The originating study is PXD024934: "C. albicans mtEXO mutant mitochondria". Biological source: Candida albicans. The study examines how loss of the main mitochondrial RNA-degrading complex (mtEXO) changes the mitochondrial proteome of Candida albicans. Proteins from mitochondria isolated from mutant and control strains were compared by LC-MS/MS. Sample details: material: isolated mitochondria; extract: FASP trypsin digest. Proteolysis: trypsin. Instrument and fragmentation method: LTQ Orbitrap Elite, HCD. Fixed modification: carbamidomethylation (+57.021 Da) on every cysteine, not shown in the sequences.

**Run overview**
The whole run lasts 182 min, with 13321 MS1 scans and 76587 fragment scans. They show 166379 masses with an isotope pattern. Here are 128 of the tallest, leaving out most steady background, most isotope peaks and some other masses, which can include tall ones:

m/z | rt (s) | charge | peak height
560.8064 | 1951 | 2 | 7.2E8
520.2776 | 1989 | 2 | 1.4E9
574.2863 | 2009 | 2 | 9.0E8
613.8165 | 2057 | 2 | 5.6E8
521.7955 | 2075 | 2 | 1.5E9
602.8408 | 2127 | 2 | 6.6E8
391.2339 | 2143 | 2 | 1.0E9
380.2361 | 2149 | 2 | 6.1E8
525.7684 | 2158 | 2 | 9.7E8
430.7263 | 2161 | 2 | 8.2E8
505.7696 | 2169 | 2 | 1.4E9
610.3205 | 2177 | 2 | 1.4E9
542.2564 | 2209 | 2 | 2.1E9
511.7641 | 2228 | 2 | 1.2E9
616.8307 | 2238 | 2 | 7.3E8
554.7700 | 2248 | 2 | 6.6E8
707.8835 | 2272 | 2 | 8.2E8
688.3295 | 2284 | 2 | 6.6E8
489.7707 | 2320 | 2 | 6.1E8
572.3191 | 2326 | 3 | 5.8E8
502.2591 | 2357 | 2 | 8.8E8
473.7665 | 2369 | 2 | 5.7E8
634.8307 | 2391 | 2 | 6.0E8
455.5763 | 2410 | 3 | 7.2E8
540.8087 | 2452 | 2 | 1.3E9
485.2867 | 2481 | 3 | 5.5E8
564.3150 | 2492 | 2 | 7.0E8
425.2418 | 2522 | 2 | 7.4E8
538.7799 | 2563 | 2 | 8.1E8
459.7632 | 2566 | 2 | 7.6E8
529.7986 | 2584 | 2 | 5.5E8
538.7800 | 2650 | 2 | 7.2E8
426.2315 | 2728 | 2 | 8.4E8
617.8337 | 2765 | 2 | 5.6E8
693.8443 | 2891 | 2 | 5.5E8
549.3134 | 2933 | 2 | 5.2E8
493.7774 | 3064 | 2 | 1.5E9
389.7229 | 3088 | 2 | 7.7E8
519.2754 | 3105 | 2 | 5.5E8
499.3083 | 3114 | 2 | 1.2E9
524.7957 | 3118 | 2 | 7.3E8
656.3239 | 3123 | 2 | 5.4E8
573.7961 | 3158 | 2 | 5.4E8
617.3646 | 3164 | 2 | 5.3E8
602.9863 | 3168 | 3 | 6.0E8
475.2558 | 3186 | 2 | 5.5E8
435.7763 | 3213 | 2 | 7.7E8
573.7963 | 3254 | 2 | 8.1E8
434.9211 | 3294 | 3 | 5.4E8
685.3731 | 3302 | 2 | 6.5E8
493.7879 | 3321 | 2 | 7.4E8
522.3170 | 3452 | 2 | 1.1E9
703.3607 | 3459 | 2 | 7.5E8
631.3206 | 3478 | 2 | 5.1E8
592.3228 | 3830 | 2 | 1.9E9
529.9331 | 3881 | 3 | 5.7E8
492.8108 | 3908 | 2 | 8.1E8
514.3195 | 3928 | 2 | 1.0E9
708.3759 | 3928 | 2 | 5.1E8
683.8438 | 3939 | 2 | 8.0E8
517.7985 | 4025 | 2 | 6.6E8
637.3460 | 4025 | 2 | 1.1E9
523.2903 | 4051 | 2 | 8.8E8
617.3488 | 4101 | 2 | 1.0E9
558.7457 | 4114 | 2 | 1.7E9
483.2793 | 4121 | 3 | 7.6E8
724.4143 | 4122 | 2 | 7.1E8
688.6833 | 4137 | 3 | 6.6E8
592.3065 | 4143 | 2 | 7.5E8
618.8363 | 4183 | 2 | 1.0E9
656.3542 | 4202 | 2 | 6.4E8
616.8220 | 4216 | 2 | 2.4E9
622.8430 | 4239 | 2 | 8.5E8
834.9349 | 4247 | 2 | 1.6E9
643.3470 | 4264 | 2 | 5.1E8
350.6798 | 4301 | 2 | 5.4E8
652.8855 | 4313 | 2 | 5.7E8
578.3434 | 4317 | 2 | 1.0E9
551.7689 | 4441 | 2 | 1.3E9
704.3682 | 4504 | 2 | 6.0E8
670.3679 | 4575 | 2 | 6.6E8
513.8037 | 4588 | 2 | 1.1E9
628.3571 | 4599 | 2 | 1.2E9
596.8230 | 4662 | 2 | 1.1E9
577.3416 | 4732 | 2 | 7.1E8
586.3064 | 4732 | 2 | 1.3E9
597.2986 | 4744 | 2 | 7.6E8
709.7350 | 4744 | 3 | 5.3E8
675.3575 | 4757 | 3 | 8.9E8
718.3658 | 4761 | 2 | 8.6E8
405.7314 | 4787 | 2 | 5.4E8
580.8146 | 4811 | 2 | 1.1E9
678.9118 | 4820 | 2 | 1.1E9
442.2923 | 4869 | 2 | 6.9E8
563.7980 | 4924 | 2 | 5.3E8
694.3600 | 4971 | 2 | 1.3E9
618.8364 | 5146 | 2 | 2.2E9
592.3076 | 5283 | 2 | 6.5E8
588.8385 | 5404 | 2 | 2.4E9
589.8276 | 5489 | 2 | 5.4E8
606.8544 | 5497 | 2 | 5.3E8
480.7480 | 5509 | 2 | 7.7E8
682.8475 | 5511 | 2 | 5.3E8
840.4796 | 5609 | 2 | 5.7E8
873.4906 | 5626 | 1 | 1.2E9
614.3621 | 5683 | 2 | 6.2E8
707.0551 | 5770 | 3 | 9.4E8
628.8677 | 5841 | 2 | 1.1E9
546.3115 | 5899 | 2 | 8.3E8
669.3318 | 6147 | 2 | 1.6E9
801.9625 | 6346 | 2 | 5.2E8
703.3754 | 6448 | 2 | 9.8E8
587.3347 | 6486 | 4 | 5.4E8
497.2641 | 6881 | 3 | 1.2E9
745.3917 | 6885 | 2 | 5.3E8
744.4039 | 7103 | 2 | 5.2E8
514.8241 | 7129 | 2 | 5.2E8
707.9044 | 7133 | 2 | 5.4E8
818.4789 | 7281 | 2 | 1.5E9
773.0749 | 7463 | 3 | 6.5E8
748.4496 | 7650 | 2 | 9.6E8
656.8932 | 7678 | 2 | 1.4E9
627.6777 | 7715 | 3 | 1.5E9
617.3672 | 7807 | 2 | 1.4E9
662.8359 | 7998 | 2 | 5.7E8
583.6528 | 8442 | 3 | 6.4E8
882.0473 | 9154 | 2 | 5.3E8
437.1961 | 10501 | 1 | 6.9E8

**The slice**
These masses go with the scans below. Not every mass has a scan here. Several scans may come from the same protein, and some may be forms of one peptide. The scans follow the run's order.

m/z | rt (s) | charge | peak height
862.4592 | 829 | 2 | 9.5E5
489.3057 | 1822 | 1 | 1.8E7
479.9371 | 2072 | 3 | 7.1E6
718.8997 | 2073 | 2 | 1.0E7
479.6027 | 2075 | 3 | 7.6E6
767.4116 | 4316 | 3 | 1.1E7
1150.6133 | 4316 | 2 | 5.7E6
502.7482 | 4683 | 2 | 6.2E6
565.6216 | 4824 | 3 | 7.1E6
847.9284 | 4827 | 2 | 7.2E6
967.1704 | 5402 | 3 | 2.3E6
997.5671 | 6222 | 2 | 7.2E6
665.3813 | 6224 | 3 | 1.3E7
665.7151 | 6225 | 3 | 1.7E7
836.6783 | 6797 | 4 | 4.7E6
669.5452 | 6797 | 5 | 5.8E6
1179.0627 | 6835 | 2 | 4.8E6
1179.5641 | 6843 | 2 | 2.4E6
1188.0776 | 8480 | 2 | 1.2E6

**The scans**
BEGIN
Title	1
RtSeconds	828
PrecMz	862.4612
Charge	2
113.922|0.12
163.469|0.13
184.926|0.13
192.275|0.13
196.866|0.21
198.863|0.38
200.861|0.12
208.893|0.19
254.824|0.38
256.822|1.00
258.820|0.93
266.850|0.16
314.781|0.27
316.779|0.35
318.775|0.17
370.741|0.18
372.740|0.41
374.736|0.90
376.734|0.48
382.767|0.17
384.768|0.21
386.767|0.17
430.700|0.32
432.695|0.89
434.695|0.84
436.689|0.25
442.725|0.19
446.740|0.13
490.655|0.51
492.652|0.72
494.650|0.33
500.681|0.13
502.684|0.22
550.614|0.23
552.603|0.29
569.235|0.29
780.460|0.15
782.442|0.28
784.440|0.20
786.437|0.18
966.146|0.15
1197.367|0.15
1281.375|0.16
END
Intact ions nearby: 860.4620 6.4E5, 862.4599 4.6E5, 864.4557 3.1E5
Suggested sequence: KYFIDNGVDLNLSPK selected as M+1 (tentative)
Ions assigned: {"786.437": "y7"}

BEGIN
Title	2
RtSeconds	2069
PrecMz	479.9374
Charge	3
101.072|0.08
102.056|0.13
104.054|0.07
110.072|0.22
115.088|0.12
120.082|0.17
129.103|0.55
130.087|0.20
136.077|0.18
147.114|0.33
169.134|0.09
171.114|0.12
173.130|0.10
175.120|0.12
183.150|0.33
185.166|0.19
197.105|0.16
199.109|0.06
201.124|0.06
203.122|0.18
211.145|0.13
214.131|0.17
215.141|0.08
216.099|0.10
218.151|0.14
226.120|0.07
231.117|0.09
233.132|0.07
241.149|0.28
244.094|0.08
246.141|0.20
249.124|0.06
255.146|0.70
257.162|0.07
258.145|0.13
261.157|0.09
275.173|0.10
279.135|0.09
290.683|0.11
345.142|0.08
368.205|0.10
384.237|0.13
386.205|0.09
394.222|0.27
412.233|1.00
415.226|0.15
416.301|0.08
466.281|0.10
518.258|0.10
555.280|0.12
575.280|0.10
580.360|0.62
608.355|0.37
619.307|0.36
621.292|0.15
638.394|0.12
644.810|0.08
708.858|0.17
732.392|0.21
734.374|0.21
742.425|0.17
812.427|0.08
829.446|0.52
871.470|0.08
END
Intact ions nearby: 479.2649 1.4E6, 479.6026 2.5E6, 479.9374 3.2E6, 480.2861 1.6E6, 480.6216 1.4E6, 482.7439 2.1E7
Suggested sequence: GRPTPVPLTNEQK selected as M+1 (confident)
Ions assigned: {"101.072": "Q immonium", "102.056": "E immonium", "129.103": "y1-H2O", "130.087": "y1-NH3", "147.114": "y1", "171.114": "internal PT-CO", "183.150": "internal PL-CO", "197.105": "b2-NH3", "199.109": "internal PT", "211.145": "internal PL", "214.131": "b2", "215.141": "internal LT", "216.099": "internal TN", "244.094": "internal NE", "246.141": "b5-H2O++", "255.146": "b5++", "257.162": "y2-H2O", "258.145": "y2-NH3", "275.173": "y2", "345.142": "internal TNE", "384.237": "a4", "386.205": "y3-H2O", "394.222": "b4-H2O", "412.233": "b4", "415.226": "y7++", "518.258": "y4", "555.280": "internal PLTNE", "580.360": "a6", "608.355": "b6", "619.307": "y5", "732.392": "y6", "812.427": "y7-NH3", "829.446": "y7"}

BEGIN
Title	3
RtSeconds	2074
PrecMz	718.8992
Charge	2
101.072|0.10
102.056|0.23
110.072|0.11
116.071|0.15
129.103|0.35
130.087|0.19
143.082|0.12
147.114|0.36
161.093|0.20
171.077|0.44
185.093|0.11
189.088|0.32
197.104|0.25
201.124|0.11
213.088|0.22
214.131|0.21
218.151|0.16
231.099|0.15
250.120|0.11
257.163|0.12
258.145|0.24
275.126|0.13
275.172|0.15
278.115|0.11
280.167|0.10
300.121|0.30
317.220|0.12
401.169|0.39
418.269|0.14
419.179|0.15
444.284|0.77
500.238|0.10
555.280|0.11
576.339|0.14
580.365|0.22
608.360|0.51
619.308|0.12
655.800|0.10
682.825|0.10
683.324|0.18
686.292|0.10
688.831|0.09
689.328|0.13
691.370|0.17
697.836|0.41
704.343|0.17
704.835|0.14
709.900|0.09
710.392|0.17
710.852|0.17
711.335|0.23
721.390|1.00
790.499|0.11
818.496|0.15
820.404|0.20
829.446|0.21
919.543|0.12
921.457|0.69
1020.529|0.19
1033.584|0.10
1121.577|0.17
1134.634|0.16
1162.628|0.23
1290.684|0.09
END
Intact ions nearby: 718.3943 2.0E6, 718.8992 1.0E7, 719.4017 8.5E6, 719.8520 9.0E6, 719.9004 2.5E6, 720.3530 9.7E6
Suggested sequence: GRPTPVPLTNEQK (confident)
Ions assigned: {"101.072": "Q immonium", "102.056": "E immonium", "129.103": "y1-H2O", "130.087": "y1-NH3", "147.114": "y1", "197.104": "b2-NH3", "214.131": "b2", "257.163": "y2-H2O", "258.145": "y2-NH3", "275.172": "y2", "555.280": "internal PLTNE", "608.360": "b6", "619.308": "y5", "709.900": "parent-H2O++", "710.392": "parent-NH3++", "790.499": "a8", "818.496": "b8", "829.446": "y7", "919.543": "b9", "1033.584": "b10", "1134.634": "a11", "1162.628": "b11", "1290.684": "b12"}
Apparently also in the isolation window: STETVTEDSATVAK (2+, m/z 719.85): b2 189.088, y2 218.151, y3 317.220, y4 418.269, b4 419.179, y6 576.339, y7 691.370, y8 820.404, y9 921.457, y10 1020.529, y11 1121.577

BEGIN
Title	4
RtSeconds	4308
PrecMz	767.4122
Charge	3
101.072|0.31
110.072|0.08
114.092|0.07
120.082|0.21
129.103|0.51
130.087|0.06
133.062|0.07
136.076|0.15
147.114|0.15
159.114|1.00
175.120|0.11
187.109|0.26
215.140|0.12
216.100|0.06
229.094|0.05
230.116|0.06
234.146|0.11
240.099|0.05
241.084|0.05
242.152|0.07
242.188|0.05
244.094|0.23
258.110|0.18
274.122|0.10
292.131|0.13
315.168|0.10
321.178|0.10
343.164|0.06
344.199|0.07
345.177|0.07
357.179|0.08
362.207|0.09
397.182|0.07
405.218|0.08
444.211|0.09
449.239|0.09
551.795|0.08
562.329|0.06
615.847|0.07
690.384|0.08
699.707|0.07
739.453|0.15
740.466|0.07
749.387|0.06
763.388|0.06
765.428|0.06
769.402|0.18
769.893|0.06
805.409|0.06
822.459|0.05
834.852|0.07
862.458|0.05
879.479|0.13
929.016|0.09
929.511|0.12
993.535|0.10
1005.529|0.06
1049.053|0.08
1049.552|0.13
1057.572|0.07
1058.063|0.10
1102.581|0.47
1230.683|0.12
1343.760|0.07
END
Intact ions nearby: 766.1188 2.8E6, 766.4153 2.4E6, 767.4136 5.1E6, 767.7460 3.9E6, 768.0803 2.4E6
Suggested sequence: SVQEVNNSVIKPSIDQIQSSK (confident)
Ions assigned: {"101.072": "Q immonium", "129.103": "y1-H2O", "130.087": "y1-NH3", "147.114": "y1", "159.114": "a2", "187.109": "b2", "216.100": "internal QS", "229.094": "internal NN", "230.116": "internal QE-CO", "234.146": "y2", "240.099": "internal QE-H2O", "242.152": "internal QI", "242.188": "internal IK", "244.094": "internal DQ", "258.110": "internal QE", "315.168": "b3", "321.178": "y3", "343.164": "internal EVN", "357.179": "internal VQE", "444.211": "b4", "449.239": "y4", "551.795": "y10++", "562.329": "y5", "615.847": "y11++", "690.384": "y6", "765.428": "y14++", "805.409": "y7", "822.459": "y15++", "879.479": "y16++", "929.016": "y17++", "929.511": "y17++ M+1", "993.535": "y18++", "1005.529": "y9", "1049.053": "y19-NH3++", "1049.552": "y19-NH3++ M+1", "1057.572": "y19++", "1102.581": "y10", "1230.683": "y11", "1343.760": "y12"}

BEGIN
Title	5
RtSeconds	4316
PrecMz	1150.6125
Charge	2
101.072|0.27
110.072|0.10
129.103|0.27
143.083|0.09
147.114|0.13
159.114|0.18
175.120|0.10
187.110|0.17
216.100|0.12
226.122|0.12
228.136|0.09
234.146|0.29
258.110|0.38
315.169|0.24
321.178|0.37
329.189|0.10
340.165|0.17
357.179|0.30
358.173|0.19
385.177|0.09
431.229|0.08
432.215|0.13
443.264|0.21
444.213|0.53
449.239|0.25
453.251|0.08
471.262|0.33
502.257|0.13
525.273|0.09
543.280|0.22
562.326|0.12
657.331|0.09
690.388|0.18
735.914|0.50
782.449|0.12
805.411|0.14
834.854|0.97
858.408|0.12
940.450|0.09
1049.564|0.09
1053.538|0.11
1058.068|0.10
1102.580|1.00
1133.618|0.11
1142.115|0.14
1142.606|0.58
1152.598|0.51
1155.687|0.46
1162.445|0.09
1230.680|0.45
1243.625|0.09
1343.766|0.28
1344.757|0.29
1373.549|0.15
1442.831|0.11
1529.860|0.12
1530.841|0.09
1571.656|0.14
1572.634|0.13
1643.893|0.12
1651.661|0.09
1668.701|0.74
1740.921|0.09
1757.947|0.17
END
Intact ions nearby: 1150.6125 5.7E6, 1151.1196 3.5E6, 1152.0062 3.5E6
The same neutral mass as scan 4, in a different charge state and at about the same time. Shared peaks include scan 4's y3, y4, y5, y6, y7, y10, y11 and y12.
Suggested sequence: SVQEVNNSVIKPSIDQIQSSK (confident)
Ions assigned: {"101.072": "Q immonium", "129.103": "y1-H2O", "147.114": "y1", "159.114": "a2", "187.110": "b2", "216.100": "internal QS", "228.136": "internal VQ", "234.146": "y2", "258.110": "internal QE", "315.169": "b3", "321.178": "y3", "357.179": "internal VQE", "431.229": "y4-H2O", "432.215": "y4-NH3", "444.213": "b4", "449.239": "y4", "525.273": "b5-H2O", "543.280": "b5", "562.326": "y5", "657.331": "b6", "690.388": "y6", "805.411": "y7", "858.408": "b8", "940.450": "b9-NH3", "1053.538": "b10-NH3", "1102.580": "y10", "1142.115": "parent-NH3++", "1230.680": "y11", "1343.766": "y12", "1442.831": "y13", "1529.860": "y14", "1643.893": "y15", "1740.921": "y16-NH3", "1757.947": "y16"}

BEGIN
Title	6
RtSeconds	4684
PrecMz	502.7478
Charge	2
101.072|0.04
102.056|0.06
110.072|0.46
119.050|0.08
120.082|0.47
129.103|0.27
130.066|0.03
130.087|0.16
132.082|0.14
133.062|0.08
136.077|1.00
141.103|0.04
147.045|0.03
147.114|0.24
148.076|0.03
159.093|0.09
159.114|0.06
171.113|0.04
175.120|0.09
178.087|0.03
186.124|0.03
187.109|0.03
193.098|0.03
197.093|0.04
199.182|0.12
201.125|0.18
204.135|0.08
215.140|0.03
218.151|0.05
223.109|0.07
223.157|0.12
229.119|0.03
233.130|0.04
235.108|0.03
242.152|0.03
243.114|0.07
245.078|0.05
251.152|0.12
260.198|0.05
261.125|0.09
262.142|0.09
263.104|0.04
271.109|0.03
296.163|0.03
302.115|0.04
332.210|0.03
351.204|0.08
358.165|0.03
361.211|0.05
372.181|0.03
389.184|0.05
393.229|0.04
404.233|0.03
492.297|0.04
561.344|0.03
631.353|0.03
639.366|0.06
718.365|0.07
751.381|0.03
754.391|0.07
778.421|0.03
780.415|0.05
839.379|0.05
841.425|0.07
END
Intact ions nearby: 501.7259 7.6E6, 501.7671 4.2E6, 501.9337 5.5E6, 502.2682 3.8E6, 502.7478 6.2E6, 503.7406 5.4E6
Suggested sequence: YSDFVAFR (confident)
Ions assigned: {"120.082": "F immonium", "136.077": "Y immonium", "175.120": "y1", "223.109": "a2", "393.229": "y3", "492.297": "y4", "639.366": "y5", "754.391": "y6", "841.425": "y7"}

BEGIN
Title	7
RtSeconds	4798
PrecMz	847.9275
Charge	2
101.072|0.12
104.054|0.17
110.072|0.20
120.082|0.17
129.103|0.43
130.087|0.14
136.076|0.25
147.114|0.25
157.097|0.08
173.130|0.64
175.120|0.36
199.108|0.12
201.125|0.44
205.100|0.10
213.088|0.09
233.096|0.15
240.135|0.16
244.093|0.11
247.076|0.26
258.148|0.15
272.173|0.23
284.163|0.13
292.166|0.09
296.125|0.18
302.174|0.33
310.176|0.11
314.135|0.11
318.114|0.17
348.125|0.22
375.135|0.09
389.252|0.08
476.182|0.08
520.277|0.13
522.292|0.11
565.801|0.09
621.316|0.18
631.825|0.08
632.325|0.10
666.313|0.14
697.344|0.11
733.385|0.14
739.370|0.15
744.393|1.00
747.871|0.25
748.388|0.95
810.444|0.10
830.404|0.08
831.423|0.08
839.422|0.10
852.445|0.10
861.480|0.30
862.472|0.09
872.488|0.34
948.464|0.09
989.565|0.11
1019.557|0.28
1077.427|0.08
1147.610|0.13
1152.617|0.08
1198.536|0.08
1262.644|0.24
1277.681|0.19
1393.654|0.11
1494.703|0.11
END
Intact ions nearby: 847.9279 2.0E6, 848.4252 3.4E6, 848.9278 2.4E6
Suggested sequence: SITMDQFKPEETLR (confident)
Ions assigned: {"101.072": "Q immonium", "104.054": "M immonium", "120.082": "F immonium", "173.130": "a2", "175.120": "y1", "201.125": "b2", "205.100": "internal TM-CO", "233.096": "internal TM", "244.093": "internal DQ", "247.076": "internal MD", "284.163": "b3-H2O", "302.174": "b3", "348.125": "internal TMD", "375.135": "internal MDQ", "389.252": "y3", "476.182": "internal TMDQ", "565.801": "y9-NH3++", "631.825": "y10++", "632.325": "y10++ M+1", "697.344": "y11++", "744.393": "y6", "747.871": "y12++", "839.422": "parent-NH3++", "872.488": "y7", "1019.557": "y8", "1147.610": "y9", "1262.644": "y10"}

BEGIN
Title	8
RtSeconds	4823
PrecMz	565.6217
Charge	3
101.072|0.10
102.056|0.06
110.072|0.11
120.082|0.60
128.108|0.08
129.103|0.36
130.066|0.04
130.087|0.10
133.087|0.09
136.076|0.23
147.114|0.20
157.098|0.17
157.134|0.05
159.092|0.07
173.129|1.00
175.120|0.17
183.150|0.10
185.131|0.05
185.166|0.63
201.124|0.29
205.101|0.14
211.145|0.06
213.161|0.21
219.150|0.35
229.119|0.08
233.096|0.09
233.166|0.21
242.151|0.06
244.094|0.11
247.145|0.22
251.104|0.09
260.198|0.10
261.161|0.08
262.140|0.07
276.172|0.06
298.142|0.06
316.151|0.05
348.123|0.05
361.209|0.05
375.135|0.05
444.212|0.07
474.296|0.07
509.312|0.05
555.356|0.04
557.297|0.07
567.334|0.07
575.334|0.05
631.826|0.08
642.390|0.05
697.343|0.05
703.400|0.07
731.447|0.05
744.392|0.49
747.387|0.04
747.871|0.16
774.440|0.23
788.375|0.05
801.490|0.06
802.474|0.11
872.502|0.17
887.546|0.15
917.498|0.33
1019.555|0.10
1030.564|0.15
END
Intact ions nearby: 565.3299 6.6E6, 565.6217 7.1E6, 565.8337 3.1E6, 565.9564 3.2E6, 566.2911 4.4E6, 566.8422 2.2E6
Same neutral mass as scan 7, in a different charge state and at about the same time. The peaks in common include scan 7's b2, y1, y6, y8, y10++, y11++ and y12++.
Suggested sequence: SITMDQFKPEETLR (fairly confident)
Ions assigned: {"101.072": "Q immonium", "102.056": "E immonium", "120.082": "F immonium", "173.129": "a2", "175.120": "y1", "201.124": "b2", "348.123": "internal TMD", "375.135": "internal MDQ", "631.826": "y10++", "697.343": "y11++", "744.392": "y6", "747.871": "y12++", "1019.555": "y8"}
Apparently also in the isolation window: VLDSLQLVDK (2+, m/z 565.33): y1 147.114, b2 213.161, y2 262.140, y3 361.209, y4 474.296, y7 802.474, y8 917.498

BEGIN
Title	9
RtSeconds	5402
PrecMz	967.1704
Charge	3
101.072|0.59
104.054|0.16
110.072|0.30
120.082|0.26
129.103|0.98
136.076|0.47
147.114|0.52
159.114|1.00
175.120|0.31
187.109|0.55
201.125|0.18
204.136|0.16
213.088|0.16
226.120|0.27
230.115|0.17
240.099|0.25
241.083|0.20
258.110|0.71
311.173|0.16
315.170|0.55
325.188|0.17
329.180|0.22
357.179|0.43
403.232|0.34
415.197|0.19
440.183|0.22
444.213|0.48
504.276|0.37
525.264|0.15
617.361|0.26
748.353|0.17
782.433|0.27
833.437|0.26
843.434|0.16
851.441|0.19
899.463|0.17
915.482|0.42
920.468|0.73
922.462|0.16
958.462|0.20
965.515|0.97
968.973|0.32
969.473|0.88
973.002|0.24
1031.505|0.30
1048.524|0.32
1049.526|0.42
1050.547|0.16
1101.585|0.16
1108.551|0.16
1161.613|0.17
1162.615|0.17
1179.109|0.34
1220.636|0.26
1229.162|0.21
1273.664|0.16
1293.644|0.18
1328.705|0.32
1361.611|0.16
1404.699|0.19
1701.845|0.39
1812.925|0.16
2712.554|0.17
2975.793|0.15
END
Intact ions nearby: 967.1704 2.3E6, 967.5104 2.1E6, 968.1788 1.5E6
Suggested sequence: SVQEVNNSVIKPSIDQIQSSEITGQAK (fairly confident)
Ions assigned: {"101.072": "Q immonium", "129.103": "y1-H2O", "147.114": "y1", "159.114": "a2", "187.109": "b2", "201.125": "y2-NH3", "315.170": "b3", "329.180": "y3-NH3", "357.179": "internal VQE", "403.232": "y4", "415.197": "internal VNNS", "444.213": "b4", "504.276": "y5", "525.264": "b5-H2O", "617.361": "y6", "833.437": "y8", "851.441": "y16++", "915.482": "y17++", "920.468": "y9", "1031.505": "y10-NH3", "1048.524": "y10", "1161.613": "y11", "1162.615": "y11 M+1", "1179.109": "y22++", "1404.699": "y13", "1701.845": "y16", "1812.925": "y17-NH3"}

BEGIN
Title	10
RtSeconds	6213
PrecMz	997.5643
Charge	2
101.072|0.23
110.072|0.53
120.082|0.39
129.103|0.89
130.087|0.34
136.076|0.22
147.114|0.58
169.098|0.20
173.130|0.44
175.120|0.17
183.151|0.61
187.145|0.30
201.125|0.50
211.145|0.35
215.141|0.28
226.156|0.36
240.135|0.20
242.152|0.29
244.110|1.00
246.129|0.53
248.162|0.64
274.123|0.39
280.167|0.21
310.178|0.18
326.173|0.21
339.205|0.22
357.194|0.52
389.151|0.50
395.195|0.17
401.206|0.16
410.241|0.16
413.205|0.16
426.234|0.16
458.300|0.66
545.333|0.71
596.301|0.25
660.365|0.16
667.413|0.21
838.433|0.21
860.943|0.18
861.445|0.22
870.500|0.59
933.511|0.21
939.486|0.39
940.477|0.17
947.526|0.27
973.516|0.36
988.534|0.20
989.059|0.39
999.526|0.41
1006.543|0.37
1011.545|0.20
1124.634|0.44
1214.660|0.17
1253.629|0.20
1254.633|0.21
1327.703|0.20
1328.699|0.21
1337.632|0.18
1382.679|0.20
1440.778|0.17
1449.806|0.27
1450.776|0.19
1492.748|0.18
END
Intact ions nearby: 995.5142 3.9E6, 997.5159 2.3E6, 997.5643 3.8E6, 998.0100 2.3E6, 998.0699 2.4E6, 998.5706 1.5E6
Suggested sequence: KPSIQLNTELPLDSPLTK (confident)
Ions assigned: {"101.072": "Q immonium", "129.103": "y1-H2O", "130.087": "y1-NH3", "147.114": "y1", "226.156": "b2", "248.162": "y2", "326.173": "internal PLD", "413.205": "internal PLDS", "426.234": "internal PSIQ", "458.300": "y4", "545.333": "y5", "660.365": "y6", "667.413": "b6", "870.500": "y8", "933.511": "y17++", "989.059": "parent-NH3++", "1011.545": "b9", "1124.634": "b10", "1327.703": "y12", "1328.699": "y12 M+1", "1449.806": "b13"}

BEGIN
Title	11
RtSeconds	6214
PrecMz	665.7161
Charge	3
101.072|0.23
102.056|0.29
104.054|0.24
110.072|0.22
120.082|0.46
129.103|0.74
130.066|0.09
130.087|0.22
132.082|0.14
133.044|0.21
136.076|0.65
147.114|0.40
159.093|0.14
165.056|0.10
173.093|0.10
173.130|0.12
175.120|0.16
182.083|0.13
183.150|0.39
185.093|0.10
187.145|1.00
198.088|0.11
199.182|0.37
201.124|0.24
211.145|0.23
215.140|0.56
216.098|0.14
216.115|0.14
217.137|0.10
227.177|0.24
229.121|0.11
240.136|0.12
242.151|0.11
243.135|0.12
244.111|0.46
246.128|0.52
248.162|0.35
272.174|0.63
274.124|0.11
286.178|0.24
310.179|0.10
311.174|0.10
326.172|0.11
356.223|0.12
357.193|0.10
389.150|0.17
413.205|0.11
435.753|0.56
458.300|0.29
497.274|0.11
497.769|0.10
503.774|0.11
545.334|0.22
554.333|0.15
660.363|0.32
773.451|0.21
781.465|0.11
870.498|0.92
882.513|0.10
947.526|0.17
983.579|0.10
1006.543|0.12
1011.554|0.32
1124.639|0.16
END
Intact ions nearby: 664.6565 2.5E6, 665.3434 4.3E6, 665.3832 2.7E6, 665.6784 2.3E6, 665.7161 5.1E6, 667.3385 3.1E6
Suggested sequence: KPSIQLNTELPLDSPLTK selected as M+1 (confident)
Ions assigned: {"101.072": "Q immonium", "102.056": "E immonium", "129.103": "y1-H2O", "130.087": "y1-NH3", "147.114": "y1", "248.162": "y2", "326.172": "internal PLD", "413.205": "internal PLDS", "435.753": "y8++", "458.300": "y4", "497.274": "b9-H2O++", "497.769": "b9-NH3++", "545.334": "y5", "554.333": "b5", "660.363": "y6", "773.451": "y7", "781.465": "b7", "870.498": "y8", "882.513": "b8", "983.579": "y9", "1011.554": "b9", "1124.639": "b10"}

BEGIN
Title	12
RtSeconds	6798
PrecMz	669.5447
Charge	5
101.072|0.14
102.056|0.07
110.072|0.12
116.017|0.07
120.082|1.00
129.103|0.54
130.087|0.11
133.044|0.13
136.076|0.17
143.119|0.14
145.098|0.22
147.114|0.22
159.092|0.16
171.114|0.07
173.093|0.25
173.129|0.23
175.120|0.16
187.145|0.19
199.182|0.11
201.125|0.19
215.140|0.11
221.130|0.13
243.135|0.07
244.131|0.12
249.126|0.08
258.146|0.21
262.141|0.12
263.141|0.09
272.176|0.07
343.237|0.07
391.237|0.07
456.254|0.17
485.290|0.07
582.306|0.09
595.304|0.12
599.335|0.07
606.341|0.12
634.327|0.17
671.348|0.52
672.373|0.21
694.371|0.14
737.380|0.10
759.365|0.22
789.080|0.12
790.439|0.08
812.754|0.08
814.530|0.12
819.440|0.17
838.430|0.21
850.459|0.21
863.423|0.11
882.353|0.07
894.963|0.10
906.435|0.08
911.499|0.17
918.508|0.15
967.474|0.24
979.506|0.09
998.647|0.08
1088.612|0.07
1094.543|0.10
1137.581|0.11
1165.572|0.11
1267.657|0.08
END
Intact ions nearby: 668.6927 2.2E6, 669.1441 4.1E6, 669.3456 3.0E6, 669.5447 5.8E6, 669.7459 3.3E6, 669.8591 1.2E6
Suggested sequence: KGWLNCFAGAIDKENELKPWGHTSALGVDK selected as M+2 (leaning); else KGWLNCFAGAIDKEN[Deamidated]ELKPWGHTSALGVDK selected as M+1 (doubtful)
The 1 Da shift has two readings: isotope or deamidation.
Ions assigned (first sequence): {"102.056": "E immonium", "110.072": "H immonium", "120.082": "F immonium", "129.103": "y1-H2O", "130.087": "y1-NH3", "133.044": "C(cam) immonium", "147.114": "y1", "159.092": "W immonium", "244.131": "y2-H2O", "262.141": "y2", "485.290": "b4", "582.306": "b5-NH3", "599.335": "b5", "634.327": "y12++", "759.365": "b6", "789.080": "y22+++", "790.439": "y8", "812.754": "y23+++", "819.440": "y15++", "906.435": "b7", "1267.657": "y12"}

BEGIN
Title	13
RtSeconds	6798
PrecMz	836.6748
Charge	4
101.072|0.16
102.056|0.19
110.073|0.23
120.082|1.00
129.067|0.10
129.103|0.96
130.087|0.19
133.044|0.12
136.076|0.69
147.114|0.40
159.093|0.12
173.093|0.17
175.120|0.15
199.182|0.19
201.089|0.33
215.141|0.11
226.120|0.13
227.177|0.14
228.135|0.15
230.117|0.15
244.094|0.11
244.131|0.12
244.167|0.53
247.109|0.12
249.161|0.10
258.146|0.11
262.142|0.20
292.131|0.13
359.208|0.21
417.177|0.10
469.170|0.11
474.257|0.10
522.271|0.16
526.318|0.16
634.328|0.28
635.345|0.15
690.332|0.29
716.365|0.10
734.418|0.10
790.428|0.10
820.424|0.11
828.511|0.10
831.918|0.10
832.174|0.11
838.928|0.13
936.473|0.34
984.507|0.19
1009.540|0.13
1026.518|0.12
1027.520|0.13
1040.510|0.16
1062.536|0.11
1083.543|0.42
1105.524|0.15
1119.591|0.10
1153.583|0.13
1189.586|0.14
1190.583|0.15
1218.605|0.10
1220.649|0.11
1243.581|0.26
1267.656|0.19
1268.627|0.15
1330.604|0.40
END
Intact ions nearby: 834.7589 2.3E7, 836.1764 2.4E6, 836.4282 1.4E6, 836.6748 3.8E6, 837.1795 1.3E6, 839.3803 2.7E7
Suggested sequence: KGWLNCFAGAIDKEN[Deamidated]ELKPWGHTSALGVDK selected as M+1 (doubtful); else KGWLNCFAGAIDKENELKPWGHTSALGVDK selected as M+2 (doubtful)
The 1 Da shift has two readings: isotope or deamidation.
Ions assigned (first sequence): {"102.056": "E immonium", "110.073": "H immonium", "120.082": "F immonium", "129.103": "y1-H2O", "130.087": "y1-NH3", "133.044": "C(cam) immonium", "147.114": "y1", "159.093": "W immonium", "244.131": "y2-H2O", "262.142": "y2", "634.328": "y12++", "790.428": "y8", "831.918": "parent-H2O++++", "832.174": "parent-NH3++++", "984.507": "y10", "1105.524": "b10", "1119.591": "y20++", "1153.583": "y11-NH3", "1218.605": "b11", "1267.656": "y12", "1268.627": "b22-NH3++"}

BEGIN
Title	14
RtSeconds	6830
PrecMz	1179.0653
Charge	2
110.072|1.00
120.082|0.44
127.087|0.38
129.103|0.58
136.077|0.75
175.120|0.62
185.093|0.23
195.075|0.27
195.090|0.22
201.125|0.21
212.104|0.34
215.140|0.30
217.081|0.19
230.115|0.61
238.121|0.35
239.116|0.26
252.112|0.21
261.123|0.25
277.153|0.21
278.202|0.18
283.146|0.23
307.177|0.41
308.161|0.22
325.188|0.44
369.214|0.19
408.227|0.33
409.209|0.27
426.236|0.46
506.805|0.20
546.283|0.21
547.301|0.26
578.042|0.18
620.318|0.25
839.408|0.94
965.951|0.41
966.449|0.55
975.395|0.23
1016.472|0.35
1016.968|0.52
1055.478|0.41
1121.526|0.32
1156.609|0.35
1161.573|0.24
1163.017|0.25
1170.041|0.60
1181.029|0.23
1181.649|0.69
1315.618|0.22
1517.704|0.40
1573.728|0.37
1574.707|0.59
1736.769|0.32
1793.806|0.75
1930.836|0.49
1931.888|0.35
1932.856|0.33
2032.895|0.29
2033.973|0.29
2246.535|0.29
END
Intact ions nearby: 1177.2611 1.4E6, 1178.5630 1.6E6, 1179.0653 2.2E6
Suggested sequence: NPLTHGYGSNLFTDYEIVCR selected as M+1 (confident)
Ions assigned: {"110.072": "H immonium", "120.082": "F immonium", "136.077": "Y immonium", "175.120": "y1", "195.075": "b2-NH3", "212.104": "b2", "215.140": "internal LT", "217.081": "internal TD", "239.116": "internal TH", "307.177": "b3-H2O", "308.161": "b3-NH3", "325.188": "b3", "408.227": "b4-H2O", "409.209": "b4-NH3", "426.236": "b4", "547.301": "y4", "620.318": "b6", "839.408": "y6", "965.951": "y16++", "966.449": "y16++ M+1", "1016.472": "y17++", "1016.968": "y17++ M+1", "1055.478": "y8", "1121.526": "y19++", "1170.041": "parent-NH3++", "1315.618": "y10", "1517.704": "b14", "1573.728": "y13", "1736.769": "y14", "1793.806": "y15"}

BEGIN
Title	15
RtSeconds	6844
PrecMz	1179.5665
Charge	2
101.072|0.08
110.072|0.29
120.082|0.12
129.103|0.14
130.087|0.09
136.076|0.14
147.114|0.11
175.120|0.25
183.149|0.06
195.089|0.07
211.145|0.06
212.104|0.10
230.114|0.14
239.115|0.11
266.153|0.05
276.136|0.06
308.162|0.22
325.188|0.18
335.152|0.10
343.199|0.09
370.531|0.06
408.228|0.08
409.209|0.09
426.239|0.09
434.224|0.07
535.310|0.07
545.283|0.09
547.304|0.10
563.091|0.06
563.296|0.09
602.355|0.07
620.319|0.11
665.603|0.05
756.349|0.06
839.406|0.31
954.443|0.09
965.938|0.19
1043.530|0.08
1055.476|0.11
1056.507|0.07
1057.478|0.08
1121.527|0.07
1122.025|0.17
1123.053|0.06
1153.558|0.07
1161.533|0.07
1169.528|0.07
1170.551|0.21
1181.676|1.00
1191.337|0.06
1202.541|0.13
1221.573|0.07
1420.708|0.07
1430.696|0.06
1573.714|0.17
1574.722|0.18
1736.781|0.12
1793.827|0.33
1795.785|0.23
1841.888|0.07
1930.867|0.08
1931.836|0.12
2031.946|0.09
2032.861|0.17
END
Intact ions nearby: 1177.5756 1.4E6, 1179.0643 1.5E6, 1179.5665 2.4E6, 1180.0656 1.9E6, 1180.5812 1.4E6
Suggested sequence: NPLTHGYGSNLFTDYEIVCR selected as M+2 (confident)
Ions assigned: {"110.072": "H immonium", "120.082": "F immonium", "136.076": "Y immonium", "175.120": "y1", "183.149": "internal PL-CO", "195.089": "internal HG", "211.145": "internal PL", "212.104": "b2", "239.115": "internal TH", "308.162": "b3-NH3", "325.188": "b3", "335.152": "y2", "408.228": "b4-H2O", "409.209": "b4-NH3", "426.239": "b4", "434.224": "y3", "545.283": "b5-H2O", "547.304": "y4", "563.296": "b5", "620.319": "b6", "839.406": "y6", "954.443": "y7", "965.938": "y16++", "1055.476": "y8", "1121.527": "y19++", "1122.025": "y19++ M+1", "1169.528": "parent-H2O++", "1202.541": "y9", "1573.714": "y13", "1574.722": "y13 M+1", "1736.781": "y14", "1793.827": "y15", "1930.867": "y16", "2031.946": "y17"}

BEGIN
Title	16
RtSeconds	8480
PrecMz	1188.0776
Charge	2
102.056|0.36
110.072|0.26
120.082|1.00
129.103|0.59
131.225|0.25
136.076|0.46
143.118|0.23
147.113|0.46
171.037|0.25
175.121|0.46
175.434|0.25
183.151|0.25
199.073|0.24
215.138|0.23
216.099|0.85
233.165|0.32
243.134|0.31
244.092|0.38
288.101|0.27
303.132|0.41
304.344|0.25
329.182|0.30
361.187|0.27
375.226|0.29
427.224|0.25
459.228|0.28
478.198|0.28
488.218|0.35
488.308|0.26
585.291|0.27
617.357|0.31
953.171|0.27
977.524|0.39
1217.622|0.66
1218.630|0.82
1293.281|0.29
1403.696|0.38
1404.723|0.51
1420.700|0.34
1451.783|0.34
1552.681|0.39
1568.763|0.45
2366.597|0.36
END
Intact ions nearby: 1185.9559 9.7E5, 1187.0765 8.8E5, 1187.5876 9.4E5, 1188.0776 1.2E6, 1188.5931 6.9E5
Suggested sequence: SQSFNEIYGEPENFLEIEVK selected as M+3 (leaning); else SQSFNEIYGEPEN[Deamidated]FLEIEVK selected as M+2 (doubtful)
The 1 Da shift has two readings: isotope or deamidation.
Ions assigned (first sequence): {"102.056": "E immonium", "120.082": "F immonium", "129.103": "y1-H2O", "136.076": "Y immonium", "147.113": "y1", "199.073": "b2-NH3", "216.099": "b2", "303.132": "b3", "375.226": "y3", "478.198": "internal SFNE", "488.218": "internal PENF", "488.308": "y4", "617.357": "y5", "1217.622": "y10", "1218.630": "y10 M+1", "1403.696": "y12"}

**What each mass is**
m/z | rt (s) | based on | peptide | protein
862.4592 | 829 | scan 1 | KYFIDNGVDLNLSPK selected as M+1 (uncertain) | AGE3, if the peptide is right
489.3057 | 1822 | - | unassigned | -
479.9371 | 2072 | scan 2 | GRPTPVPLTNEQK selected as M+1 | AGE3
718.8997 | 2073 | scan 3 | GRPTPVPLTNEQK | AGE3
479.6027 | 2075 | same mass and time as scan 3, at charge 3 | GRPTPVPLTNEQK | AGE3
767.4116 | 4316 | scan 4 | SVQEVNNSVIKPSIDQIQSSK | AGE3
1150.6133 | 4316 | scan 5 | SVQEVNNSVIKPSIDQIQSSK | AGE3
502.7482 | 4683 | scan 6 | YSDFVAFR | SNX3
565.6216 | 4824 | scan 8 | SITMDQFKPEETLR | AGE3
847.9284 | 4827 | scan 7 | SITMDQFKPEETLR | AGE3
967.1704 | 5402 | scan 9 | SVQEVNNSVIKPSIDQIQSSEITGQAK | a variant or close relative of AGE3
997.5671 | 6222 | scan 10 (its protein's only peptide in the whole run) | KPSIQLNTELPLDSPLTK | cyanamide hydratase (Q5ALX7) (rests on one peptide)
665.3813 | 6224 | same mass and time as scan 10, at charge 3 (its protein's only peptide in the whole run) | KPSIQLNTELPLDSPLTK | cyanamide hydratase (Q5ALX7) (rests on one peptide)
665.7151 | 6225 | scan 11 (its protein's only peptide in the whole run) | KPSIQLNTELPLDSPLTK selected as M+1 | cyanamide hydratase (Q5ALX7) (rests on one peptide)
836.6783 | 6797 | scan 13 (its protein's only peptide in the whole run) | KGWLNCFAGAIDKEN[Deamidated]ELKPWGHTSALGVDK selected as M+1 (only a guess) | cyanamide hydratase (Q5ALX7), if the peptide is right (rests on one peptide)
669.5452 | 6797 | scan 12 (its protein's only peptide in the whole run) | KGWLNCFAGAIDKENELKPWGHTSALGVDK selected as M+2 (uncertain) | cyanamide hydratase (Q5ALX7) (rests on one peptide)
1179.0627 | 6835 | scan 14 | NPLTHGYGSNLFTDYEIVCR selected as M+1 | SNX3
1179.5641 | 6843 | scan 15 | NPLTHGYGSNLFTDYEIVCR selected as M+2 | SNX3
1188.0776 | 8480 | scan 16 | SQSFNEIYGEPENFLEIEVK selected as M+3 (uncertain) | SNX3

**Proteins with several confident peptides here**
- Scans 2, 3, 4, 5, 7, 8 and 9: 4 peptides of Age3p (AGE3, A0A1D8PCP6) or of its close relatives. Scan 1 may belong here too.
- Scans 6, 14, 15 and 16: 3 peptides of Sorting nexin-3 (SNX3, Q5A748). These scans cover residues 20-59 and 76-83 of its 157 residues.
- Scans 10, 11 and 12: 2 peptides of cyanamide hydratase (CAALFM_C201450CA, Q5ALX7). These scans cover residues 22-39 and 185-214 of its 229 residues. Scan 13 may belong here too.